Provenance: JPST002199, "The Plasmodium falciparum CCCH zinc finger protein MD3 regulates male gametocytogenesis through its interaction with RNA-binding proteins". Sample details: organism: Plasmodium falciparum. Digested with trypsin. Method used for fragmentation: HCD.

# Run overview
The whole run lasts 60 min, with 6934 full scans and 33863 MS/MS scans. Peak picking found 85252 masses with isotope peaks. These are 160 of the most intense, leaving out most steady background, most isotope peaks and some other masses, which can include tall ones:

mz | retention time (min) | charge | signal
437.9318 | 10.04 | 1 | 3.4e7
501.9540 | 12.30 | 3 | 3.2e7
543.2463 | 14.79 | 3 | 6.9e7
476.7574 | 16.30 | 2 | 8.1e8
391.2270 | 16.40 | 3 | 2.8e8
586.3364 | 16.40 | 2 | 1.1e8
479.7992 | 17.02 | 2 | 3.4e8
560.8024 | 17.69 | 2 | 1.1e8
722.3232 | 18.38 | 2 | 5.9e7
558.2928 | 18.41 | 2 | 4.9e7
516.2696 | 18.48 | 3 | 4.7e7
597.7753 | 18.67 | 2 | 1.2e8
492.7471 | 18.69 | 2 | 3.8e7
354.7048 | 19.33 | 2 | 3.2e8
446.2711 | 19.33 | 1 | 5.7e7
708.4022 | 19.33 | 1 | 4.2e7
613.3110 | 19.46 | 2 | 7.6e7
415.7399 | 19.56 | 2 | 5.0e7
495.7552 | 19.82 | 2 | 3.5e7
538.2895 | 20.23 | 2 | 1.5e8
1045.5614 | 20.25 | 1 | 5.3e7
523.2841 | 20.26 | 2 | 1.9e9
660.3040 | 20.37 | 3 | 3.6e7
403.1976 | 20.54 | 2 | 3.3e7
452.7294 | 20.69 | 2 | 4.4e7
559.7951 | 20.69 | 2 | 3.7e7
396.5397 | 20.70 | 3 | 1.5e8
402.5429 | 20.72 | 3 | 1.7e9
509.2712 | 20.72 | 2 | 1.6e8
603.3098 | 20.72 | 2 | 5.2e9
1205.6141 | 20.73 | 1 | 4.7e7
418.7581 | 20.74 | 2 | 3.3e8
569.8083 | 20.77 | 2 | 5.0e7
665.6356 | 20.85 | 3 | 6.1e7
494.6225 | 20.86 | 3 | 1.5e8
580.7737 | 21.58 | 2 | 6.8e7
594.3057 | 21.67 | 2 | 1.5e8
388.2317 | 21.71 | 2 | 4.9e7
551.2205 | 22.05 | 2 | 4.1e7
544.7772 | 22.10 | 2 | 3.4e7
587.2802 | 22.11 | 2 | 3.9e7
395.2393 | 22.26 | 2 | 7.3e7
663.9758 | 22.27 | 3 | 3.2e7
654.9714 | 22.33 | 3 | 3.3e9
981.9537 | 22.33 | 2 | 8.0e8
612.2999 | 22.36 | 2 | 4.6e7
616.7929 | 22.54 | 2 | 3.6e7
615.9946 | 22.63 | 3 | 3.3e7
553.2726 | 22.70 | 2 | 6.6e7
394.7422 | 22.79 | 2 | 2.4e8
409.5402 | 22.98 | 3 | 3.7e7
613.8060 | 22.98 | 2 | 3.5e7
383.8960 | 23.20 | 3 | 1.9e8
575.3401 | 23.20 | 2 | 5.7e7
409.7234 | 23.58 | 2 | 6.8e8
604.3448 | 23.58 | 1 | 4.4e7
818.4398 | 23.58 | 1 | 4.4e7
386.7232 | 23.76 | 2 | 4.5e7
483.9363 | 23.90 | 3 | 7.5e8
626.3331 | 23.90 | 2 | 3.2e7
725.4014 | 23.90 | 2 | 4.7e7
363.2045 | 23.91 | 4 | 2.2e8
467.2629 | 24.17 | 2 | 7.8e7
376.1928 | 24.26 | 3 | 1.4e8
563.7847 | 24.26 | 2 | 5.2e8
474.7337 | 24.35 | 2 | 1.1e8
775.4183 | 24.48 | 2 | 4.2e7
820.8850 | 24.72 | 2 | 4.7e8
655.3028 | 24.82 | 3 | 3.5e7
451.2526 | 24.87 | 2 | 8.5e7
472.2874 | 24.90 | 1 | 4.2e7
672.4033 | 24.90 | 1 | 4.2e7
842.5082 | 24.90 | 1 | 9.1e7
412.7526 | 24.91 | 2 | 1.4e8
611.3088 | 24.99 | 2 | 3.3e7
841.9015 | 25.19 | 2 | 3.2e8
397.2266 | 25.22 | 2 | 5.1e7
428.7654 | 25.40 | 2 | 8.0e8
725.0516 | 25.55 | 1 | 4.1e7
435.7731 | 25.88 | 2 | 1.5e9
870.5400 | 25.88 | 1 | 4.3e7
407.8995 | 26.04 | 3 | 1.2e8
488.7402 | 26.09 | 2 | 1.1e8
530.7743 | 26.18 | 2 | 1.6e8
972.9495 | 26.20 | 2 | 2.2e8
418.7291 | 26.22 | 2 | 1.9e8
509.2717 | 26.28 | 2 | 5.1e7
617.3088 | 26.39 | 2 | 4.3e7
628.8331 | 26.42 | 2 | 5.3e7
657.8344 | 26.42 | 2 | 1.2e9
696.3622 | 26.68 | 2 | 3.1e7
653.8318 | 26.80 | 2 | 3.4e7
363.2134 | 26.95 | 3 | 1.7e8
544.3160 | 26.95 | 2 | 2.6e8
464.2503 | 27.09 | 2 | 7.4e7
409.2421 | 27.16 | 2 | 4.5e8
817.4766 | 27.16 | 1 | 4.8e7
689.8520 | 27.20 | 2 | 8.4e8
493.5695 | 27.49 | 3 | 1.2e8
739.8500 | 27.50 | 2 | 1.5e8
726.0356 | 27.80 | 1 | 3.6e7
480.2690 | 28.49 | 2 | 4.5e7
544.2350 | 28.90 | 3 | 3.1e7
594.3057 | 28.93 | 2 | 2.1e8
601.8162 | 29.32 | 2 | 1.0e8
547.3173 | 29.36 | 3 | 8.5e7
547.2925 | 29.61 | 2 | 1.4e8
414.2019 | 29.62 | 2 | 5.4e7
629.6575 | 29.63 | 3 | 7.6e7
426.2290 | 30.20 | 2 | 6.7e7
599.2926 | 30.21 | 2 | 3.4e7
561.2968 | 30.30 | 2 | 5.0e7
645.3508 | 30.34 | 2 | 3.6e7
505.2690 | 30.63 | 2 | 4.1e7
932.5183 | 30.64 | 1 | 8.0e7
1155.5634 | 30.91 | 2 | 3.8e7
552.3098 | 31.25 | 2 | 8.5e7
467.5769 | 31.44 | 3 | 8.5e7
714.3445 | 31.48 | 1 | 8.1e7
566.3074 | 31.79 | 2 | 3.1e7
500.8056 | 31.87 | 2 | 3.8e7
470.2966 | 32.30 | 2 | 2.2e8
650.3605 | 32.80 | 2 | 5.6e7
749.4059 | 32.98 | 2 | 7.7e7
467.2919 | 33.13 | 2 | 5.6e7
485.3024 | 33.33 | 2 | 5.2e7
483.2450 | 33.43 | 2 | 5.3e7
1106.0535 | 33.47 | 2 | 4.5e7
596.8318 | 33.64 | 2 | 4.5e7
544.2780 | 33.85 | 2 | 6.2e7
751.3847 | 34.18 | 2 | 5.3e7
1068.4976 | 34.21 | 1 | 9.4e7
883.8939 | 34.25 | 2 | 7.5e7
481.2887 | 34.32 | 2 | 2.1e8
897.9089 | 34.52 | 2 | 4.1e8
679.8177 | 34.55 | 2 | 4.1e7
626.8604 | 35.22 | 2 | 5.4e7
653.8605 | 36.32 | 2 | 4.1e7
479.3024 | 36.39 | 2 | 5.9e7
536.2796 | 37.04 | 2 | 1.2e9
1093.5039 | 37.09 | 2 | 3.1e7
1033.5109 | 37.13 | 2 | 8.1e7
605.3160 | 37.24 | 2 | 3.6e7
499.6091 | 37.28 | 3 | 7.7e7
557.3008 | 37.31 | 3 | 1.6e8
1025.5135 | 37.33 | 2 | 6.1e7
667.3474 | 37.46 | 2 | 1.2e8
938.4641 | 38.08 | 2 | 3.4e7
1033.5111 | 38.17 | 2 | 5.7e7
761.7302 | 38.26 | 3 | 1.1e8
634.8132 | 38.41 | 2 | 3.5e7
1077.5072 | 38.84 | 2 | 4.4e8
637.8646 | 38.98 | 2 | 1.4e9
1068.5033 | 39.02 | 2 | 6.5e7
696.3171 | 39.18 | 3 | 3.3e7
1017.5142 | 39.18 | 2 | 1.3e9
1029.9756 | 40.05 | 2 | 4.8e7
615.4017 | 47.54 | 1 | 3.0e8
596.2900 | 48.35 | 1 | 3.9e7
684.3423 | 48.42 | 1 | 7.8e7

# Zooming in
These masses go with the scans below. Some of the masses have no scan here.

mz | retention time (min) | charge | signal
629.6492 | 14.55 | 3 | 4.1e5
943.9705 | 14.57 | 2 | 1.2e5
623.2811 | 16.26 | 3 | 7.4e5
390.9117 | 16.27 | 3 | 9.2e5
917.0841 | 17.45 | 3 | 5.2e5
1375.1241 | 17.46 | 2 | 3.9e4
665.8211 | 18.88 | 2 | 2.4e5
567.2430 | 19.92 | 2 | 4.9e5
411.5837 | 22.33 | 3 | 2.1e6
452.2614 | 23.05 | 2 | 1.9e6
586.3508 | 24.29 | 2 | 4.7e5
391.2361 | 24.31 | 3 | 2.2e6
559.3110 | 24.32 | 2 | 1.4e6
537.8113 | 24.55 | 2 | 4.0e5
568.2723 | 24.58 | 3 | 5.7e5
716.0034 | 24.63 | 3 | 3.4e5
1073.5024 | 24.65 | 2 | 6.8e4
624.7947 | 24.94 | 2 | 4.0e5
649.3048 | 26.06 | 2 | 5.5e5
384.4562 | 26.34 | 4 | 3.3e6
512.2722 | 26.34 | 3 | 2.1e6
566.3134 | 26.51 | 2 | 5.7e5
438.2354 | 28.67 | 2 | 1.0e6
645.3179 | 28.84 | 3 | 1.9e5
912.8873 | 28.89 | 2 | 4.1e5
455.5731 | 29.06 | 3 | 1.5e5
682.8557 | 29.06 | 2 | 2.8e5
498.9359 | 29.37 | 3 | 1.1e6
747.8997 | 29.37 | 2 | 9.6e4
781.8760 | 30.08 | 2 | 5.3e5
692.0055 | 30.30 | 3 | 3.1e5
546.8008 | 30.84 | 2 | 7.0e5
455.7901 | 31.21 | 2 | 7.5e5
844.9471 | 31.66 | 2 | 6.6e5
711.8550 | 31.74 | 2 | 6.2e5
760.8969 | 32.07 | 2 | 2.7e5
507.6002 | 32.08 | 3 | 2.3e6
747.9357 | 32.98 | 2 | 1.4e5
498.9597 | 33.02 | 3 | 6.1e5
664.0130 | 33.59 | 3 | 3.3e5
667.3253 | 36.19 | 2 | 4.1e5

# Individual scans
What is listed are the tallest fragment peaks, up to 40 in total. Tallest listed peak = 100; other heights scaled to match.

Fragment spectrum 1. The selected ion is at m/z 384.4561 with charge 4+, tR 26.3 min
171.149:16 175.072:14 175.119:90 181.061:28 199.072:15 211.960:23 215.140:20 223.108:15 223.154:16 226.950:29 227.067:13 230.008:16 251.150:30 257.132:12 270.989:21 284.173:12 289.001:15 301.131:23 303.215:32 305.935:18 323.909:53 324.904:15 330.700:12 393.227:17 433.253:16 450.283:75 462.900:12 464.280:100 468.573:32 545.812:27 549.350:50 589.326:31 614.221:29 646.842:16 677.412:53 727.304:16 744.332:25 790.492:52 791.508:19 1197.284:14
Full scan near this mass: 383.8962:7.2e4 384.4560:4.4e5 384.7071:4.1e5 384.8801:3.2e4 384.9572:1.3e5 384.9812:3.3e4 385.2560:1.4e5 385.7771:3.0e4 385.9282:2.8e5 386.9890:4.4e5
Interpreted peaks: 464.280 [y7²⁺]; 175.119 [y1]; 450.283 [y3]; 677.412 [y5]; 790.492 [y6]; 549.350 [y4]; 303.215 [y2]; 589.326 [y9²⁺]; 251.150 [HL internal]; 545.812 [y8²⁺]; 301.131 [YH internal]; 215.140 [a2]; 393.227 [y9³⁺]; 223.154 [HL-CO internal]; 646.842 [y10²⁺]; 433.253 [y3-NH3]; 727.304 [b6-H2O]; 330.700 [y5-NH3²⁺]
Shortlist:
#1 LEDSYHLQVFKR (near certain)

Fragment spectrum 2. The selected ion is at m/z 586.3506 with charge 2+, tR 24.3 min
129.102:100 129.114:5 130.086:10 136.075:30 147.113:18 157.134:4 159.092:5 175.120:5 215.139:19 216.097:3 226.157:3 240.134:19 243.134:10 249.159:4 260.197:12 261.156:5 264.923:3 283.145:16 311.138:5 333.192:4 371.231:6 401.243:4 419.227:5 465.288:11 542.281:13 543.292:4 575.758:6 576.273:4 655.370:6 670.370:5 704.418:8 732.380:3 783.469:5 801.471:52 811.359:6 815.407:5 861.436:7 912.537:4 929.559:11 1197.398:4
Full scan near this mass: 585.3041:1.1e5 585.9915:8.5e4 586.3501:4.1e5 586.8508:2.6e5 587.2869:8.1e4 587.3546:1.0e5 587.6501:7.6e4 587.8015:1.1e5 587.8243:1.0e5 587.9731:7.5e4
Interpreted peaks: 129.102 [y1-H2O]; 801.471 [y7]; 215.139 [a2]; 147.113 [y1]; 542.281 [PTTLE internal]; 260.197 [y2]; 465.288 [y8²⁺]; 929.559 [y8]; 130.086 [y1-NH3]; 243.134 [b2]; 704.418 [y6]; 371.231 [b3]; 655.370 [PTTLEL internal]; 783.469 [b7]; 670.370 [b6]; 912.537 [y8-NH3]; 401.243 [y7²⁺]
Shortlist:
#1 LEKPTTLELK (near certain)

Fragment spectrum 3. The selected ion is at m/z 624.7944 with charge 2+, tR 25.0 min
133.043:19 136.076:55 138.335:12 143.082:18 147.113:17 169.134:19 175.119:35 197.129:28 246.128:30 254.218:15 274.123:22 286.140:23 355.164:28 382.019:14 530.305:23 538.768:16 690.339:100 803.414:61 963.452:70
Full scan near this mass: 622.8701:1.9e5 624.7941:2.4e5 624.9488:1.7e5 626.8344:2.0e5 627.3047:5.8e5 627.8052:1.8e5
Interpreted peaks: 690.339 [y6]; 963.452 [y8]; 803.414 [y7]; 175.119 [y1]; 246.128 [IC[+57.0215]-CO internal]; 530.305 [y5]; 286.140 [b3]; 274.123 [IC[+57.0215] internal]; 133.043 [imm(C(cam))]; 143.082 [AA internal]; 538.768 [y9²⁺]
Shortlist:
#1 GDIC[+57.0215]IC[+57.0215]NAAVR (near certain)

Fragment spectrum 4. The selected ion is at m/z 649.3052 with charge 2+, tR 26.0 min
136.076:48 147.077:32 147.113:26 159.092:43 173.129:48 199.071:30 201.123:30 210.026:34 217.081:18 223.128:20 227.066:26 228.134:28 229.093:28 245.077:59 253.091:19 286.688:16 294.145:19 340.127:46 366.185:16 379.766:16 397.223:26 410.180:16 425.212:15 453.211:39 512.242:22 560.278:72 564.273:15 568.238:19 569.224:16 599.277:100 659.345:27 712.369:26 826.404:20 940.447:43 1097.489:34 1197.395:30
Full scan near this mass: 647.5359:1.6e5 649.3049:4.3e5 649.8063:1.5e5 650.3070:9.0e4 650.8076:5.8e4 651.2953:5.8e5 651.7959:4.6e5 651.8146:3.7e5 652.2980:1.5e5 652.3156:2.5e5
Interpreted peaks: 599.277 [y5]; 245.077 [b2]; 340.127 [SDH internal]; 940.447 [y8]; 453.211 [ISDH internal]; 147.077 [y1]; 227.066 [b2-H2O]; 397.223 [y3]; 712.369 [y6]; 512.242 [y4]; 826.404 [y7]; 568.238 [b5-H2O]; 217.081 [a2]; 569.224 [b5-NH3]
Shortlist:
#1 EDLNNISDHLQ (near certain)

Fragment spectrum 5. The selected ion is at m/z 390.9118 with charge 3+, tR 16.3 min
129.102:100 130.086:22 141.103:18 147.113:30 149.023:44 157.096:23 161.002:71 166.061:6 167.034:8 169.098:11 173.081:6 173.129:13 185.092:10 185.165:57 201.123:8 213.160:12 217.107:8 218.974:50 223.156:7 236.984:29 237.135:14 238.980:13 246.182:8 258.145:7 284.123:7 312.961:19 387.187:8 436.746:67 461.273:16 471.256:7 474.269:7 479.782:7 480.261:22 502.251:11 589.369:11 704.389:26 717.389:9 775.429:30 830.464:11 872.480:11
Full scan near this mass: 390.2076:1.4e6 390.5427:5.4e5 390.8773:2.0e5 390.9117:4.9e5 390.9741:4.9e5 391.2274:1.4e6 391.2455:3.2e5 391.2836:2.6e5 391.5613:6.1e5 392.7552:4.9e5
Interpreted peaks: 129.102 [y1-H2O]; 185.165 [a2]; 147.113 [y1]; 130.086 [y1-NH3]; 213.160 [b2]; 717.389 [y6]; 246.182 [y2]; 474.269 [y4]
Shortlist:
#1 VLKIDKNNVK (near certain)
Probably co-isolated: VLSPADKTNVK (3+), giving 461.273 [y4]; 589.369 [y5]; 775.429 [y7]; 872.480 [y8]

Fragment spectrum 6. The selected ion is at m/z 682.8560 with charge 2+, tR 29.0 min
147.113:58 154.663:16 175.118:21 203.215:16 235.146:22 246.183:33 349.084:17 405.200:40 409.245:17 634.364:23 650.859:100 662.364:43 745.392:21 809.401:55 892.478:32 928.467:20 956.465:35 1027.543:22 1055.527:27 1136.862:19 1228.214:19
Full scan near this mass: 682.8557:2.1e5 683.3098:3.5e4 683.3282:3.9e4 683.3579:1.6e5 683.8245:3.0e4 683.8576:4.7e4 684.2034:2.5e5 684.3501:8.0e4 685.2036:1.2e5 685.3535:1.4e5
Interpreted peaks: 650.859 [precursor-CH4SO²⁺]; 147.113 [y1]; 809.401 [b7]; 662.364 [b6]; 405.200 [b7²⁺]; 956.465 [b8]; 246.183 [y2]; 1055.527 [b9-CH4SO]; 634.364 [a6]; 928.467 [a8]; 409.245 [y3]
Shortlist:
#1 RALSAYM[+15.9949]FYVK (near certain)

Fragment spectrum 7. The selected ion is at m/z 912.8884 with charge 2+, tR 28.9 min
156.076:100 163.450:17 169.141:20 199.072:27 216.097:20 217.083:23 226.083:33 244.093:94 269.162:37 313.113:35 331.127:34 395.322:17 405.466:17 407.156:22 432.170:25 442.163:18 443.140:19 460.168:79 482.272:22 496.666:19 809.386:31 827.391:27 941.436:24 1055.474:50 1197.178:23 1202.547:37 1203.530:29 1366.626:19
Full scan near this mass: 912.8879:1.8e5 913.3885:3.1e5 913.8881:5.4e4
Interpreted peaks: 156.076 [y1]; 244.093 [NE internal]; 460.168 [b4]; 1055.474 [y9]; 269.162 [y2]; 1202.547 [y10]; 313.113 [b3-H2O]; 331.127 [b3]; 226.083 [NE-H2O internal]; 809.386 [y7-H2O]; 199.072 [b2-H2O]; 827.391 [y7]; 941.436 [y8]; 217.083 [b2]; 407.156 [NEY internal]; 482.272 [y4]; 216.097 [TN internal]; 443.140 [b4-NH3]; 442.163 [b4-H2O]
Shortlist:
#1 DTNEYFNNTDENVLH (near certain)

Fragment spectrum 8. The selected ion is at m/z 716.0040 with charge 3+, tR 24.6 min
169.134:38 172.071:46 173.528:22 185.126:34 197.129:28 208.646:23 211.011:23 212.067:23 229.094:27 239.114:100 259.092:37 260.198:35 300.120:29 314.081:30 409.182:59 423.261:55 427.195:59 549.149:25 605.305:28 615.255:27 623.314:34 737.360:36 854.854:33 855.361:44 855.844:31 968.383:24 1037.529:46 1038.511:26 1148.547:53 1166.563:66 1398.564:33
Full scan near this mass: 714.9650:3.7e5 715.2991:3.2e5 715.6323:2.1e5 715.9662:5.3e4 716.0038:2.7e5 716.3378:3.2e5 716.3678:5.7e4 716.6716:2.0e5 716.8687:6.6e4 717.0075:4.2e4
Interpreted peaks: 239.114 [b2]; 1166.563 [y9]; 427.195 [b4]; 409.182 [b4-H2O]; 423.261 [y3]; 1148.547 [y9-H2O]; 1037.529 [y8]; 169.134 [PV-CO internal]; 259.092 [EE internal]; 737.360 [b7]; 260.198 [y2]; 623.314 [b6]; 605.305 [b6-H2O]; 197.129 [PV internal]; 229.094 [NN internal]
Shortlist:
#1 THSTPVNNEEDQEELYIK (very likely)

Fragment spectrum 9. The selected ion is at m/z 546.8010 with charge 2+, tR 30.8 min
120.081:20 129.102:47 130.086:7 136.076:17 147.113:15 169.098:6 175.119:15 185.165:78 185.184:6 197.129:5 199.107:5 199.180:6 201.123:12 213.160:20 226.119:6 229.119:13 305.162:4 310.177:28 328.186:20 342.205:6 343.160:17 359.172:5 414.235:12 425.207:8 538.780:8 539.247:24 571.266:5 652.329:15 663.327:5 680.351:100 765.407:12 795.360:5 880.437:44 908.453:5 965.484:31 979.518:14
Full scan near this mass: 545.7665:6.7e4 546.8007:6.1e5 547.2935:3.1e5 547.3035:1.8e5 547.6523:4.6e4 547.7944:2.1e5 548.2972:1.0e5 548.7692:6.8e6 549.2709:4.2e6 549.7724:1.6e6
Interpreted peaks: 185.165 [a2]; 129.102 [y1-H2O]; 880.437 [y7]; 310.177 [y2]; 539.247 [y4]; 328.186 [b3]; 213.160 [b2]; 343.160 [IND internal]; 136.076 [imm(Y)]; 652.329 [y5]; 147.113 [y1]; 979.518 [y8]; 229.119 [DI internal]; 765.407 [y6]; 201.123 [DI-CO internal]; 425.207 [y3]; 130.086 [y1-NH3]; 342.205 [DII internal]
Shortlist:
#1 IVDIINDYK (near certain)

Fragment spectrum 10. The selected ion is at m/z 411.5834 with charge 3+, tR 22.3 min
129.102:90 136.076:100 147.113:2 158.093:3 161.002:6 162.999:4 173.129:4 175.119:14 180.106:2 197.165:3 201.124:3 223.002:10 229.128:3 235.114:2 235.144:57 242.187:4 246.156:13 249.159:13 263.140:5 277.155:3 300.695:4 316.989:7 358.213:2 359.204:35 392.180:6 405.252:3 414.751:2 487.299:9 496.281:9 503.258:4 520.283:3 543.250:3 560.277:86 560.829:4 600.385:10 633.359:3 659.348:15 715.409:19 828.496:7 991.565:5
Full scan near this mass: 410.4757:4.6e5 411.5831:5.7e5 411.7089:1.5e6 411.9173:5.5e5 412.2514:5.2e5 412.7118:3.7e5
Interpreted peaks: 136.076 [imm(Y)]; 235.144 [y4-H2O²⁺]; 359.204 [y3]; 715.409 [y6]; 175.119 [y1]; 249.159 [YI-CO internal]; 600.385 [y5]; 487.299 [y4]; 496.281 [y8²⁺]; 828.496 [y7]; 392.180 [YID internal]; 991.565 [y8]; 242.187 [b2]; 300.695 [y5²⁺]; 405.252 [b3]; 633.359 [b5]; 277.155 [YI internal]; 158.093 [y1-NH3]; 180.106 [y3²⁺]; 414.751 [y7²⁺]; 358.213 [y6²⁺]
Shortlist:
#1 IKYIDIKPSR (near certain)

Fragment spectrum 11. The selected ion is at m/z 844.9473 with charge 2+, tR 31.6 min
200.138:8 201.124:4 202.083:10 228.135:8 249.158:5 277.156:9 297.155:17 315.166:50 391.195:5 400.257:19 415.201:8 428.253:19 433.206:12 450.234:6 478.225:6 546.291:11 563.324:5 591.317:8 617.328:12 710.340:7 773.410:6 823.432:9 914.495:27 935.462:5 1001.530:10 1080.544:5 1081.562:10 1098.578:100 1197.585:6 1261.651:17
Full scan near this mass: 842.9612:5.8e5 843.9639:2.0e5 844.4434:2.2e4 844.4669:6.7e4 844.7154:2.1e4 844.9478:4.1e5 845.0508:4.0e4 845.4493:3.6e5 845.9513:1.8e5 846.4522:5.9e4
Interpreted peaks: 1098.578 [y10]; 315.166 [b3]; 914.495 [y8]; 428.253 [b4]; 400.257 [a4]; 1261.651 [y11]; 297.155 [b3-H2O]; 617.328 [y5]; 202.083 [SN internal]; 1081.562 [y10-NH3]; 1001.530 [y9]; 277.156 [LY internal]; 591.317 [b5]; 200.138 [NL-CO internal]; 228.135 [NL internal]; 563.324 [a5]; 249.158 [LY-CO internal]; 201.124 [b2]
Shortlist:
#1 LSNLYPSPSINNIEK (near certain)

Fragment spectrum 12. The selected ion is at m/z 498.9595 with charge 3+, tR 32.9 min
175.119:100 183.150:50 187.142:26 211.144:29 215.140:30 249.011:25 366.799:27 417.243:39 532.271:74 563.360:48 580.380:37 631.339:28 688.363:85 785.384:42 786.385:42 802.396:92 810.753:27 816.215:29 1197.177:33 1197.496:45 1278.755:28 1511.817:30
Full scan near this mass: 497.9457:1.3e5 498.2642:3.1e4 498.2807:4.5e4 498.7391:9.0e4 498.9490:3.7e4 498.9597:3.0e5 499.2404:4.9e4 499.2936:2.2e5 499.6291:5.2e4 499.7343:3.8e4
Interpreted peaks: 175.119 [y1]; 802.396 [y7]; 688.363 [y6]; 532.271 [y4]; 183.150 [LP-CO internal]; 563.360 [b5-NH3]; 786.385 [y7-NH3 13C]; 785.384 [y7-NH3]; 417.243 [y3]; 580.380 [b5]; 211.144 [LP internal]; 631.339 [y5]
Shortlist:
#1 QKLPIINGVDLER (near certain)

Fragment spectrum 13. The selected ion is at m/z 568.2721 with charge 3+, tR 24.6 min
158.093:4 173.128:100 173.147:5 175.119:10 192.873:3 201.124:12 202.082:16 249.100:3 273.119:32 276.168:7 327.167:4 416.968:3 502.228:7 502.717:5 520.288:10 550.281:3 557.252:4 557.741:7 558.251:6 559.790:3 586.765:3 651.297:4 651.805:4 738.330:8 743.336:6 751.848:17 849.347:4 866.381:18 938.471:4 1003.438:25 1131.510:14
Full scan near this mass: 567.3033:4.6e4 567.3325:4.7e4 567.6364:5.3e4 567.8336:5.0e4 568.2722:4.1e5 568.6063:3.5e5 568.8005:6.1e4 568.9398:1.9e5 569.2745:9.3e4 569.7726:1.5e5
Interpreted peaks: 173.128 [a2]; 273.119 [SNA internal]; 1003.438 [y8]; 866.381 [y7]; 751.848 [y13²⁺]; 202.082 [SN internal]; 1131.510 [y9]; 201.124 [b2]; 175.119 [y1]; 520.288 [y4]; 738.330 [y6]; 557.741 [y9-NH3²⁺]; 502.228 [y8²⁺]; 743.336 [y13-NH3²⁺]; 651.297 [y11²⁺]; 849.347 [y7-NH3]; 158.093 [y1-NH3]; 557.252 [y9-H2O²⁺]
Shortlist:
#1 TVSNAVQHQCDTIMR (near certain)

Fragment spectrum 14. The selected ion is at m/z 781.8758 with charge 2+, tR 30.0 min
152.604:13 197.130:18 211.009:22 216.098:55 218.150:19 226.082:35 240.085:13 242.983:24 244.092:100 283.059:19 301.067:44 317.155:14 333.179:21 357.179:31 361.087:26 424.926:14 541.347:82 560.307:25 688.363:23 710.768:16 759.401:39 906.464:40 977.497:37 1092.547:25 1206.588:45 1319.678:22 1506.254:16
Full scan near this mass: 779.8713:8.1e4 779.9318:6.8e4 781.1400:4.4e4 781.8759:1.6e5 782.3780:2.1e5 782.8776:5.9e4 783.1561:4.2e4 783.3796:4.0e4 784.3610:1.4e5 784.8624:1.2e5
Interpreted peaks: 244.092 [b2]; 216.098 [a2]; 1206.588 [y11]; 906.464 [y8]; 759.401 [y7]; 977.497 [y9]; 226.082 [b2-H2O]; 357.179 [b3]; 1092.547 [y10]; 560.307 [y5]; 688.363 [y6]; 1319.678 [y12]; 333.179 [y3]; 218.150 [y2]
Shortlist:
#1 NELNDAFAQNLDAK (near certain)

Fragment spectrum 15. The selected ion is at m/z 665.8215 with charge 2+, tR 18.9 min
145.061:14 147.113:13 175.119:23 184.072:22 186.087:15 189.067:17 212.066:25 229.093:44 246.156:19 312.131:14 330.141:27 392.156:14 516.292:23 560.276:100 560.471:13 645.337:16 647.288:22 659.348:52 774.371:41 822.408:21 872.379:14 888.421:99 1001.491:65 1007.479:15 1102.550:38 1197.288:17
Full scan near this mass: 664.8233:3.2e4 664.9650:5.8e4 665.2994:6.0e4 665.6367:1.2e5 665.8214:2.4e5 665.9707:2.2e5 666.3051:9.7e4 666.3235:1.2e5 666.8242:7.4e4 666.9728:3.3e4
Interpreted peaks: 888.421 [y7]; 1001.491 [y8]; 229.093 [b2]; 774.371 [y6]; 1102.550 [y9]; 330.141 [b3]; 212.066 [b2-NH3]; 175.119 [y1]; 516.292 [y4]; 645.337 [y5]; 312.131 [b3-H2O]
Shortlist:
#1 NNTLNEENNLR (near certain)

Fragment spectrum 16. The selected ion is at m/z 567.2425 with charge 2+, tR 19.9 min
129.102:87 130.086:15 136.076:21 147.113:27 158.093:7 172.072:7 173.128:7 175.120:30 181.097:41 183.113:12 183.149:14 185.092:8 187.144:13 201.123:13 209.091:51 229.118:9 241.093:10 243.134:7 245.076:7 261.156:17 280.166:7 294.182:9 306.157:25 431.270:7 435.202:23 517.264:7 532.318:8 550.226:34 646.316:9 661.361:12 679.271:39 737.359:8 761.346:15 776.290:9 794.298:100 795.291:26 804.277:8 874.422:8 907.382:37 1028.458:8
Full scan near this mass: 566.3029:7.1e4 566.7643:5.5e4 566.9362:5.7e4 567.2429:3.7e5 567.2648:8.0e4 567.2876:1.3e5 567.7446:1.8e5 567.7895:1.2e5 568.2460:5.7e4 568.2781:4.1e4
Interpreted peaks: 794.298 [y6]; 209.091 [b2-H2O]; 679.271 [y5]; 907.382 [y7]; 550.226 [y4]; 175.120 [y1]; 306.157 [y2]; 435.202 [y3]; 201.123 [ID-CO internal]; 229.118 [ID internal]; 776.290 [y6-H2O]; 158.093 [y1-NH3]; 245.076 [DE internal]
Shortlist:
#1 EPIDEDEMR (near certain)

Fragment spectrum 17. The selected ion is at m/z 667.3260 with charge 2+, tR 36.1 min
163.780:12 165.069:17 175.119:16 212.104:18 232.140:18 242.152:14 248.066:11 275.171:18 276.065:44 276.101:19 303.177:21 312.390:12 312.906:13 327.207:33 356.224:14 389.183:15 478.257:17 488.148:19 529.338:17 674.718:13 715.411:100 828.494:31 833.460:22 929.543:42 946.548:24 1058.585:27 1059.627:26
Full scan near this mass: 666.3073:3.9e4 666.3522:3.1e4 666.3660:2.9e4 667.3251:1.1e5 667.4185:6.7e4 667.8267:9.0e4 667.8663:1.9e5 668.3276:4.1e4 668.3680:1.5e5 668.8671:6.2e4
Interpreted peaks: 715.411 [y7]; 276.065 [b2]; 929.543 [y9]; 828.494 [y8]; 1058.585 [y10]; 303.177 [y3]; 488.148 [b4-H2O]; 232.140 [y2]; 175.119 [y1]; 248.066 [a2]
Shortlist:
#1 DC[+57.0215]ETLGEILAGR (near certain)
Probably co-isolated: M[+15.9949]QLLEIITTEK (2+), giving 276.101 [b2]; 389.183 [b3]; 833.460 [y7]; 946.548 [y8]; 1059.627 [y9]

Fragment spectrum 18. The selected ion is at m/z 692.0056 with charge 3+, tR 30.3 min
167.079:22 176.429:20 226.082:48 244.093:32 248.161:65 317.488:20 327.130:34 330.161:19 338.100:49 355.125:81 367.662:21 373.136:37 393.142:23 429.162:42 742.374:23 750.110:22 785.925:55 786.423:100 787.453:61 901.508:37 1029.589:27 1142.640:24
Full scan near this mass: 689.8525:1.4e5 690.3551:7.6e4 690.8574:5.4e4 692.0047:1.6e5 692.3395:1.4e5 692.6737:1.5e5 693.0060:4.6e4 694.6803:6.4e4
Interpreted peaks: 786.423 [y14²⁺ 13C]; 355.125 [b3-H2O]; 248.161 [y2]; 787.453 [y7]; 785.925 [y14²⁺]; 226.082 [b2-H2O]; 429.162 [PSED internal]; 901.508 [y8]; 373.136 [b3]; 244.093 [b2]; 1029.589 [y9]
Shortlist:
#1 ENEMPSEDLKNPSELITK (very likely)

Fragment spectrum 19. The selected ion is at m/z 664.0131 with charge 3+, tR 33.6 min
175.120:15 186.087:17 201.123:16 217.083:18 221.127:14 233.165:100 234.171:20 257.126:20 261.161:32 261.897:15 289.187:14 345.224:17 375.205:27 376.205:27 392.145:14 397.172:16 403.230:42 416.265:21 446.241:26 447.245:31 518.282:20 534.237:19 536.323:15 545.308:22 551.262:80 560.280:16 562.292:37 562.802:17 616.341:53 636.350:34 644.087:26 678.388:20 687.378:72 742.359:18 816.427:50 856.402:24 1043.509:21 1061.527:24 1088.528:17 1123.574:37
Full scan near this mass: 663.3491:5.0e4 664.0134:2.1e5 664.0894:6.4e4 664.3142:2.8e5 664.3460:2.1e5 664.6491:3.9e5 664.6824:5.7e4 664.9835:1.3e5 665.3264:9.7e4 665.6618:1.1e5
Interpreted peaks: 687.378 [y7]; 616.341 [y6]; 816.427 [y8]; 1061.527 [b10]; 545.308 [y5]; 1043.509 [b10-H2O]; 416.265 [y4]; 345.224 [y3]; 397.172 [PPDS internal]; 536.323 [b5]; 175.120 [y1]
Shortlist:
#1 TLAHLEPPDSLEAAEAGIR (near certain)

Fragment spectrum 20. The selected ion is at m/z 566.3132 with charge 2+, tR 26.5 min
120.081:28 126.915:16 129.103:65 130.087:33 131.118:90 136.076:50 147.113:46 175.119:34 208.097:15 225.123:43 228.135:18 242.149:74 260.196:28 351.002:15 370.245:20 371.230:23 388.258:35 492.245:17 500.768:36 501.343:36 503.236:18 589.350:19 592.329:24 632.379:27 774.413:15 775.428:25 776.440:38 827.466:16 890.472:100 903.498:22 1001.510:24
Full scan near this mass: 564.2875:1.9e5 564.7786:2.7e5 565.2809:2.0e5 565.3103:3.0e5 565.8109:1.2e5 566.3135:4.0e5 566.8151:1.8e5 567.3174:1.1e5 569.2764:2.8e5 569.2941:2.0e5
Interpreted peaks: 890.472 [y8]; 242.149 [b2]; 129.103 [y1-H2O]; 147.113 [y1]; 225.123 [b2-NH3]; 776.440 [y7]; 500.768 [y9-H2O²⁺]; 501.343 [y4]; 388.258 [y3]; 130.087 [y1-NH3]; 260.196 [y2]; 632.379 [y5]; 1001.510 [y9-NH3]; 371.230 [y3-NH3]; 370.245 [y3-H2O]
Shortlist:
#1 IQNGSMIQLK (near certain)

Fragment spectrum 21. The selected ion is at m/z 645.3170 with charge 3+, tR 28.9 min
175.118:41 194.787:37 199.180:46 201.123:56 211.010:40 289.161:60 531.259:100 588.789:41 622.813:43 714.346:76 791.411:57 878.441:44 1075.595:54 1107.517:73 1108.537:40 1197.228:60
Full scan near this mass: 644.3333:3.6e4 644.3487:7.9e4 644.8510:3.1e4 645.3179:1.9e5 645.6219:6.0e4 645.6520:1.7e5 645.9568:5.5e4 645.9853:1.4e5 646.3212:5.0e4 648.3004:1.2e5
Interpreted peaks: 531.259 [y4]; 714.346 [b6]; 1107.517 [y9]; 289.161 [y2]; 791.411 [y6]; 878.441 [y7]; 175.118 [y1]
Shortlist:
#1 NKDDQLINDSFIQNNR (very likely)

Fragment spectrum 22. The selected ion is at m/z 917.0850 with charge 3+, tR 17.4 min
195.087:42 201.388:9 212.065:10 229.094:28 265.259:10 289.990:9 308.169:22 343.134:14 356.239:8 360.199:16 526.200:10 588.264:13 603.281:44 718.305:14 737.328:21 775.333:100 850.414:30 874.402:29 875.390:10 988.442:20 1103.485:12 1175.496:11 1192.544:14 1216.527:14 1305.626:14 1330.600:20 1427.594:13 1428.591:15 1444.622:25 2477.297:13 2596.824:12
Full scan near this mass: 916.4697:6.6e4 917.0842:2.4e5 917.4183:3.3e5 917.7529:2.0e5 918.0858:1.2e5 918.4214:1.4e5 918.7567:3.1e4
Interpreted peaks: 775.333 [y7]; 603.281 [y5]; 195.087 [b2]; 850.414 [b8]; 874.402 [y8]; 229.094 [NN internal]; 1444.622 [y13]; 308.169 [b3]; 737.328 [b7]; 988.442 [y9]; 360.199 [y3]; 1428.591 [y13-NH3 13C]; 1192.544 [b11]; 718.305 [y6]; 1216.527 [y11]; 343.134 [NNN internal]; 1305.626 [b12]; 1427.594 [y13-NH3]; 588.264 [b11-NH3²⁺]
Shortlist:
#1 GHISNNNINNNINNNNNVGDNEANR (near certain)

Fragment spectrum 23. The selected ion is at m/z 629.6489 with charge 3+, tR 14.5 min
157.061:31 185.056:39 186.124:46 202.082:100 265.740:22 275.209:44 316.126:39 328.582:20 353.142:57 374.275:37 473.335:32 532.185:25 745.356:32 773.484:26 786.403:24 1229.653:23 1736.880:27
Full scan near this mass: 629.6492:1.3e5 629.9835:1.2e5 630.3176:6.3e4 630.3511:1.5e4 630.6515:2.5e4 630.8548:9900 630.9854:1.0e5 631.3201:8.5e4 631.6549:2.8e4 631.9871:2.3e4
Interpreted peaks: 202.082 [b2]; 275.209 [y2]; 185.056 [b2-NH3]; 316.126 [b3]; 374.275 [y3]; 473.335 [y4]; 773.484 [y7]; 786.403 [y14²⁺]; 1229.653 [y11]
Shortlist:
#1 SNNVENNNNNNSVVVKK (very likely)

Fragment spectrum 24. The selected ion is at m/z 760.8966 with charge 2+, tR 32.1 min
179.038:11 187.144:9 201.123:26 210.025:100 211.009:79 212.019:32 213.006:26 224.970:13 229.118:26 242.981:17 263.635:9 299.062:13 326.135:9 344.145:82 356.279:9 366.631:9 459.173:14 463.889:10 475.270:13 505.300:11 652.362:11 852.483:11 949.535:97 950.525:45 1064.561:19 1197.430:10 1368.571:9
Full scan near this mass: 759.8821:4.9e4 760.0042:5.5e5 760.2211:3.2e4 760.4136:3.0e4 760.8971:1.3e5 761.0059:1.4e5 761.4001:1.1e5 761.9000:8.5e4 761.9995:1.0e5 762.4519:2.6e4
Interpreted peaks: 949.535 [y8]; 344.145 [b3]; 201.123 [a2]; 229.118 [b2]; 1064.561 [y9]; 459.173 [DDLD internal]; 475.270 [y8²⁺]; 652.362 [y5]; 505.300 [y4]; 852.483 [y7]; 326.135 [b3-H2O]
Shortlist:
#1 IDDLDPSIFETKK (near certain)

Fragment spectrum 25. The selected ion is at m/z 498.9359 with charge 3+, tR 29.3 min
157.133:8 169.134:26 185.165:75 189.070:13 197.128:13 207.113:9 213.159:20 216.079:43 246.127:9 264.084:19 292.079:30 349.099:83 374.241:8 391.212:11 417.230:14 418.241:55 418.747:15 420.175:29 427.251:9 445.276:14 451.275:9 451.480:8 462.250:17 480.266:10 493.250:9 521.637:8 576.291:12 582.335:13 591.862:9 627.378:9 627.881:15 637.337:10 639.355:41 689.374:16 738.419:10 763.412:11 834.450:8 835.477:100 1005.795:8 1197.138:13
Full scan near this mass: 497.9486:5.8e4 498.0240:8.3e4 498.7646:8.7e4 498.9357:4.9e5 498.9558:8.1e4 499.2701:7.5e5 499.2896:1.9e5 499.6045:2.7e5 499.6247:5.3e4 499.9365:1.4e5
Interpreted peaks: 835.477 [y8]; 349.099 [C[+57.0215]MG internal]; 185.165 [a2]; 418.241 [y8²⁺]; 639.355 [y6]; 292.079 [C[+57.0215]M internal]; 169.134 [VP-CO internal]; 213.159 [b2]; 264.084 [C[+57.0215]M-CO internal]; 445.276 [y4]; 582.335 [y5]; 197.128 [VP internal]; 189.070 [MG internal]; 576.291 [PVGHAN internal]; 738.419 [y7]; 374.241 [y3]
Shortlist:
#1 VLC[+57.0215]MGVPVGHANLK (near certain)

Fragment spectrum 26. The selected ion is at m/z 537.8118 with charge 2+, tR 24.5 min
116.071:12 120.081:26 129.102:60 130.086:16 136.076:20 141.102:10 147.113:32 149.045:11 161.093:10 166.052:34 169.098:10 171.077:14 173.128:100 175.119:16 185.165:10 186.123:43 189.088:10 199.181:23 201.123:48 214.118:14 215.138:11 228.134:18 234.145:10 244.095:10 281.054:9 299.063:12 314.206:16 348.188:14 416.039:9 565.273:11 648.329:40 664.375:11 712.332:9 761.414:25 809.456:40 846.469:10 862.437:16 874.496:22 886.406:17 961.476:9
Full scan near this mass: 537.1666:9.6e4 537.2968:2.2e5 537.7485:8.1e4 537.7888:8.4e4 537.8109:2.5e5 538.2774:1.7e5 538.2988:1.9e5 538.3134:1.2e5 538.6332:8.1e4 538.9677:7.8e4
Interpreted peaks: 173.128 [a2]; 129.102 [y1-H2O]; 201.123 [b2]; 648.329 [y6]; 147.113 [y1]; 761.414 [y7]; 874.496 [y8]; 130.086 [y1-NH3]; 314.206 [b3]; 348.188 [y3]; 234.145 [y2]
Shortlist:
#1 SIIISNVNSK (near certain)

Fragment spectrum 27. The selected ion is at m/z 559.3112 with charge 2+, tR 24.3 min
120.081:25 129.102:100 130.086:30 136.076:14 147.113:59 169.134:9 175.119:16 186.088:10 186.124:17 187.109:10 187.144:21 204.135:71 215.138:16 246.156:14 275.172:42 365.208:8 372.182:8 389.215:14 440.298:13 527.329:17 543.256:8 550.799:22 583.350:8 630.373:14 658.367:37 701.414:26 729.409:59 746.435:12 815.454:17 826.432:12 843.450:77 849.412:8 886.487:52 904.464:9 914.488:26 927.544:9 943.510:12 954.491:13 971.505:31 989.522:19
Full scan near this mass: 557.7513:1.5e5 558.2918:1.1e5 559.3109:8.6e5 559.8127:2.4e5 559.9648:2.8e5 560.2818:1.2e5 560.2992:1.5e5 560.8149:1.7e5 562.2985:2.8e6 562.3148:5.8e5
Interpreted peaks: 129.102 [y1-H2O]; 843.450 [b8]; 204.135 [y2]; 147.113 [y1]; 729.409 [b7]; 886.487 [y9-H2O]; 275.172 [y3]; 658.367 [b6]; 971.505 [b10]; 130.086 [y1-NH3]; 701.414 [a7]; 914.488 [b9]; 550.799 [precursor-NH3²⁺]; 815.454 [a8]; 186.124 [y2-H2O]; 527.329 [b5]; 389.215 [y4]; 630.373 [a6]; 954.491 [b10-NH3]; 440.298 [b4]; 943.510 [y10-H2O]; 826.432 [b8-NH3]; 187.109 [y2-NH3]; 186.088 [AN internal]; 365.208 [b7²⁺]
Shortlist:
#1 RGLLSMANAGK (near certain)

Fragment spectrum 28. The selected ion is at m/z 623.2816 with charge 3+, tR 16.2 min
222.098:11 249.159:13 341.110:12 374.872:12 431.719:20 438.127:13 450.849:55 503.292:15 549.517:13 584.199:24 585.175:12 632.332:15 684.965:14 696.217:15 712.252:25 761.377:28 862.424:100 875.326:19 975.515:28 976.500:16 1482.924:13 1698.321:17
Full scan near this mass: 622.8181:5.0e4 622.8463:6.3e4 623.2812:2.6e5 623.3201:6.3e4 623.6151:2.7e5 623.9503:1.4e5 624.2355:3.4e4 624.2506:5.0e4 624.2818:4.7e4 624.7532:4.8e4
Interpreted peaks: 862.424 [y7]; 761.377 [y6]; 975.515 [y8]; 712.252 [b6-H2O]; 584.199 [b5-NH3]; 431.719 [y7²⁺]; 875.326 [b7-H2O]; 503.292 [y4]; 632.332 [y5]; 341.110 [b3-H2O]
Shortlist:
#1 QDDNQEYITEENNKK (very likely)

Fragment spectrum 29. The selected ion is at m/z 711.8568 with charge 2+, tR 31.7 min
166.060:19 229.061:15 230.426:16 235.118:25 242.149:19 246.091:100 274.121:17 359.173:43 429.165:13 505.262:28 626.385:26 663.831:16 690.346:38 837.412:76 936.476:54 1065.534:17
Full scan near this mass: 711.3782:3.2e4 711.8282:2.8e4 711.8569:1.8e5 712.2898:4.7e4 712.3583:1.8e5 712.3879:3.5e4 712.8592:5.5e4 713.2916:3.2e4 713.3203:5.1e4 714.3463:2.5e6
Interpreted peaks: 246.091 [b2]; 837.412 [y8]; 936.476 [y9]; 359.173 [b3]; 690.346 [y7]; 505.262 [y5]; 242.149 [LQ internal]; 229.061 [b2-NH3]
Shortlist:
#1 MNLQVFGQTGEAK (near certain)

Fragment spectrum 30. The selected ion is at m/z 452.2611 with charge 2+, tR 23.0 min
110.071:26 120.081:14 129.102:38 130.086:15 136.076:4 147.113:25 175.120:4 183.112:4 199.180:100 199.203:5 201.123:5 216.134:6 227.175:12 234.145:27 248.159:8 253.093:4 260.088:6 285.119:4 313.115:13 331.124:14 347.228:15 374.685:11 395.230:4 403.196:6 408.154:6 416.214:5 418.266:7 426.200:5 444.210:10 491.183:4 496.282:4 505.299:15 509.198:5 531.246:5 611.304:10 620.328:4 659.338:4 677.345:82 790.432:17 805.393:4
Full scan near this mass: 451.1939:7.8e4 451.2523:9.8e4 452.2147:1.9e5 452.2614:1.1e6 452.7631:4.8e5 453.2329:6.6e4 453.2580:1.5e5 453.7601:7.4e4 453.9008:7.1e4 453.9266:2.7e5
Interpreted peaks: 199.180 [a2]; 677.345 [y7]; 129.102 [y1-H2O]; 234.145 [y2]; 147.113 [y1]; 790.432 [y8]; 130.086 [y1-NH3]; 347.228 [y3]; 505.299 [y5]; 331.124 [GDSA internal]; 227.175 [b2]; 418.266 [y4]; 260.088 [GDS internal]; 216.134 [y2-H2O]; 201.123 [y4-NH3²⁺]; 659.338 [y7-H2O]; 620.328 [y6]
Shortlist:
#1 LIGDSALSK (near certain)

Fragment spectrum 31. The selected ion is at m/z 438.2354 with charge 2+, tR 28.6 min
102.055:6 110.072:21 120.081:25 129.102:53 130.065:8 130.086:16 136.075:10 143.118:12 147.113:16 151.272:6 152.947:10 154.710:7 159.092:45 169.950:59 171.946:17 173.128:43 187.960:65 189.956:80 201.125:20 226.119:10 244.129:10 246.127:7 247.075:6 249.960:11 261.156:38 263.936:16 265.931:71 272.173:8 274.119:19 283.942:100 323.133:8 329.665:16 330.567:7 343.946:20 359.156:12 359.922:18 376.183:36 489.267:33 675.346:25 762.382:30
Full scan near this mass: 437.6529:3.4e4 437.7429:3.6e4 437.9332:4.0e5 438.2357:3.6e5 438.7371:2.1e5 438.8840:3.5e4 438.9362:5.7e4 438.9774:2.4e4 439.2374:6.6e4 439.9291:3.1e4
Interpreted peaks: 129.102 [y1-H2O]; 159.092 [imm(W)]; 173.128 [a2]; 261.156 [y2]; 376.183 [y3]; 489.267 [y4]; 762.382 [y6]; 675.346 [y5]; 201.125 [b2]; 329.665 [y5-NH3²⁺]; 147.113 [y1]; 130.086 [y1-NH3]; 359.156 [y3-NH3]; 244.129 [y2-NH3]
Shortlist:
#1 LSWLDNK (near certain)

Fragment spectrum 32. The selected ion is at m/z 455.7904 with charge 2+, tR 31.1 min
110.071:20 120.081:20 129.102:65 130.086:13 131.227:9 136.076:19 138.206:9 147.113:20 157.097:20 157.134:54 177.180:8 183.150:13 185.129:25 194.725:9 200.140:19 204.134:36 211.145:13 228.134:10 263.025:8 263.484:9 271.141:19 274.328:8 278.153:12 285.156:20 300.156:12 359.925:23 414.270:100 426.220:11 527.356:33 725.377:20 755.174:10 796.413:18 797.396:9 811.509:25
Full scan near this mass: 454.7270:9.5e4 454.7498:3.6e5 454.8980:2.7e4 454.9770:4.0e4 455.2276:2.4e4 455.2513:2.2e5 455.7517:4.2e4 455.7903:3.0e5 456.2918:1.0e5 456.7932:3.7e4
Interpreted peaks: 414.270 [y4]; 129.102 [a2]; 204.134 [y2]; 527.356 [y5]; 811.509 [y8]; 157.097 [b2]; 285.156 [GNI internal]; 147.113 [y1]; 271.141 [b3]; 200.140 [NI-CO internal]; 183.150 [LP-CO internal]; 130.086 [y1-NH3]; 211.145 [LP internal]; 228.134 [NI internal]
Shortlist:
#1 VGNILPIGK (very likely)

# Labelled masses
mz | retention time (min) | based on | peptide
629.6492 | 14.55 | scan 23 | SNNVENNNNNNSVVVKK
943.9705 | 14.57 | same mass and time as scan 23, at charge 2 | SNNVENNNNNNSVVVKK
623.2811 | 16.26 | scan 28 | QDDNQEYITEENNKK
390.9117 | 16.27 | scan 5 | VLKIDKNNVK
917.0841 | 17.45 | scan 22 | GHISNNNINNNINNNNNVGDNEANR
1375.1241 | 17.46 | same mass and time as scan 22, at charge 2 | GHISNNNINNNINNNNNVGDNEANR
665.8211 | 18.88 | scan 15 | NNTLNEENNLR
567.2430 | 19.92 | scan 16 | EPIDEDEMR
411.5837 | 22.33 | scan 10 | IKYIDIKPSR
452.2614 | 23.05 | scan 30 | LIGDSALSK
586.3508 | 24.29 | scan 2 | LEKPTTLELK
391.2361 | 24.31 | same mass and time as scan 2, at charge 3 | LEKPTTLELK
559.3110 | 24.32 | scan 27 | RGLLSMANAGK
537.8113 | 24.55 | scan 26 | SIIISNVNSK
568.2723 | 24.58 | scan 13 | TVSNAVQHQCDTIMR
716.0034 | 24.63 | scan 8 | THSTPVNNEEDQEELYIK
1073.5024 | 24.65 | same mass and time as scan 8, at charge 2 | THSTPVNNEEDQEELYIK
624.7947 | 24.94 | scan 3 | GDIC[+57.0215]IC[+57.0215]NAAVR
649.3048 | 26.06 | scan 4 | EDLNNISDHLQ
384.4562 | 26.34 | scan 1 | LEDSYHLQVFKR
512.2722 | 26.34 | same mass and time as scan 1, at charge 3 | LEDSYHLQVFKR
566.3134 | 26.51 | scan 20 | IQNGSMIQLK
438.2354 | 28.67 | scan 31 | LSWLDNK
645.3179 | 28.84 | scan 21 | NKDDQLINDSFIQNNR
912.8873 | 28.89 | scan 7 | DTNEYFNNTDENVLH
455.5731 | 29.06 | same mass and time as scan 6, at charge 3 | RALSAYM[+15.9949]FYVK
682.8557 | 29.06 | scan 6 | RALSAYM[+15.9949]FYVK
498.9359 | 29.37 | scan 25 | VLC[+57.0215]MGVPVGHANLK
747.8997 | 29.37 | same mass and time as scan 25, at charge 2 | VLC[+57.0215]MGVPVGHANLK
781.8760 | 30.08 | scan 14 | NELNDAFAQNLDAK
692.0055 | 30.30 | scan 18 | ENEMPSEDLKNPSELITK
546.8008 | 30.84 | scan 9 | IVDIINDYK
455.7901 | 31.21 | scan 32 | VGNILPIGK
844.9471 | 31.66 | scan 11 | LSNLYPSPSINNIEK
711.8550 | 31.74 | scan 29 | MNLQVFGQTGEAK
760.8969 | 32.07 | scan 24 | IDDLDPSIFETKK
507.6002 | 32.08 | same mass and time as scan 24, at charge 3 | IDDLDPSIFETKK
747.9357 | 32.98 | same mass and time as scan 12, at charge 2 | QKLPIINGVDLER
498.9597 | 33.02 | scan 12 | QKLPIINGVDLER
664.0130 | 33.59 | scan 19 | TLAHLEPPDSLEAAEAGIR
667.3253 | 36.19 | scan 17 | DC[+57.0215]ETLGEILAGR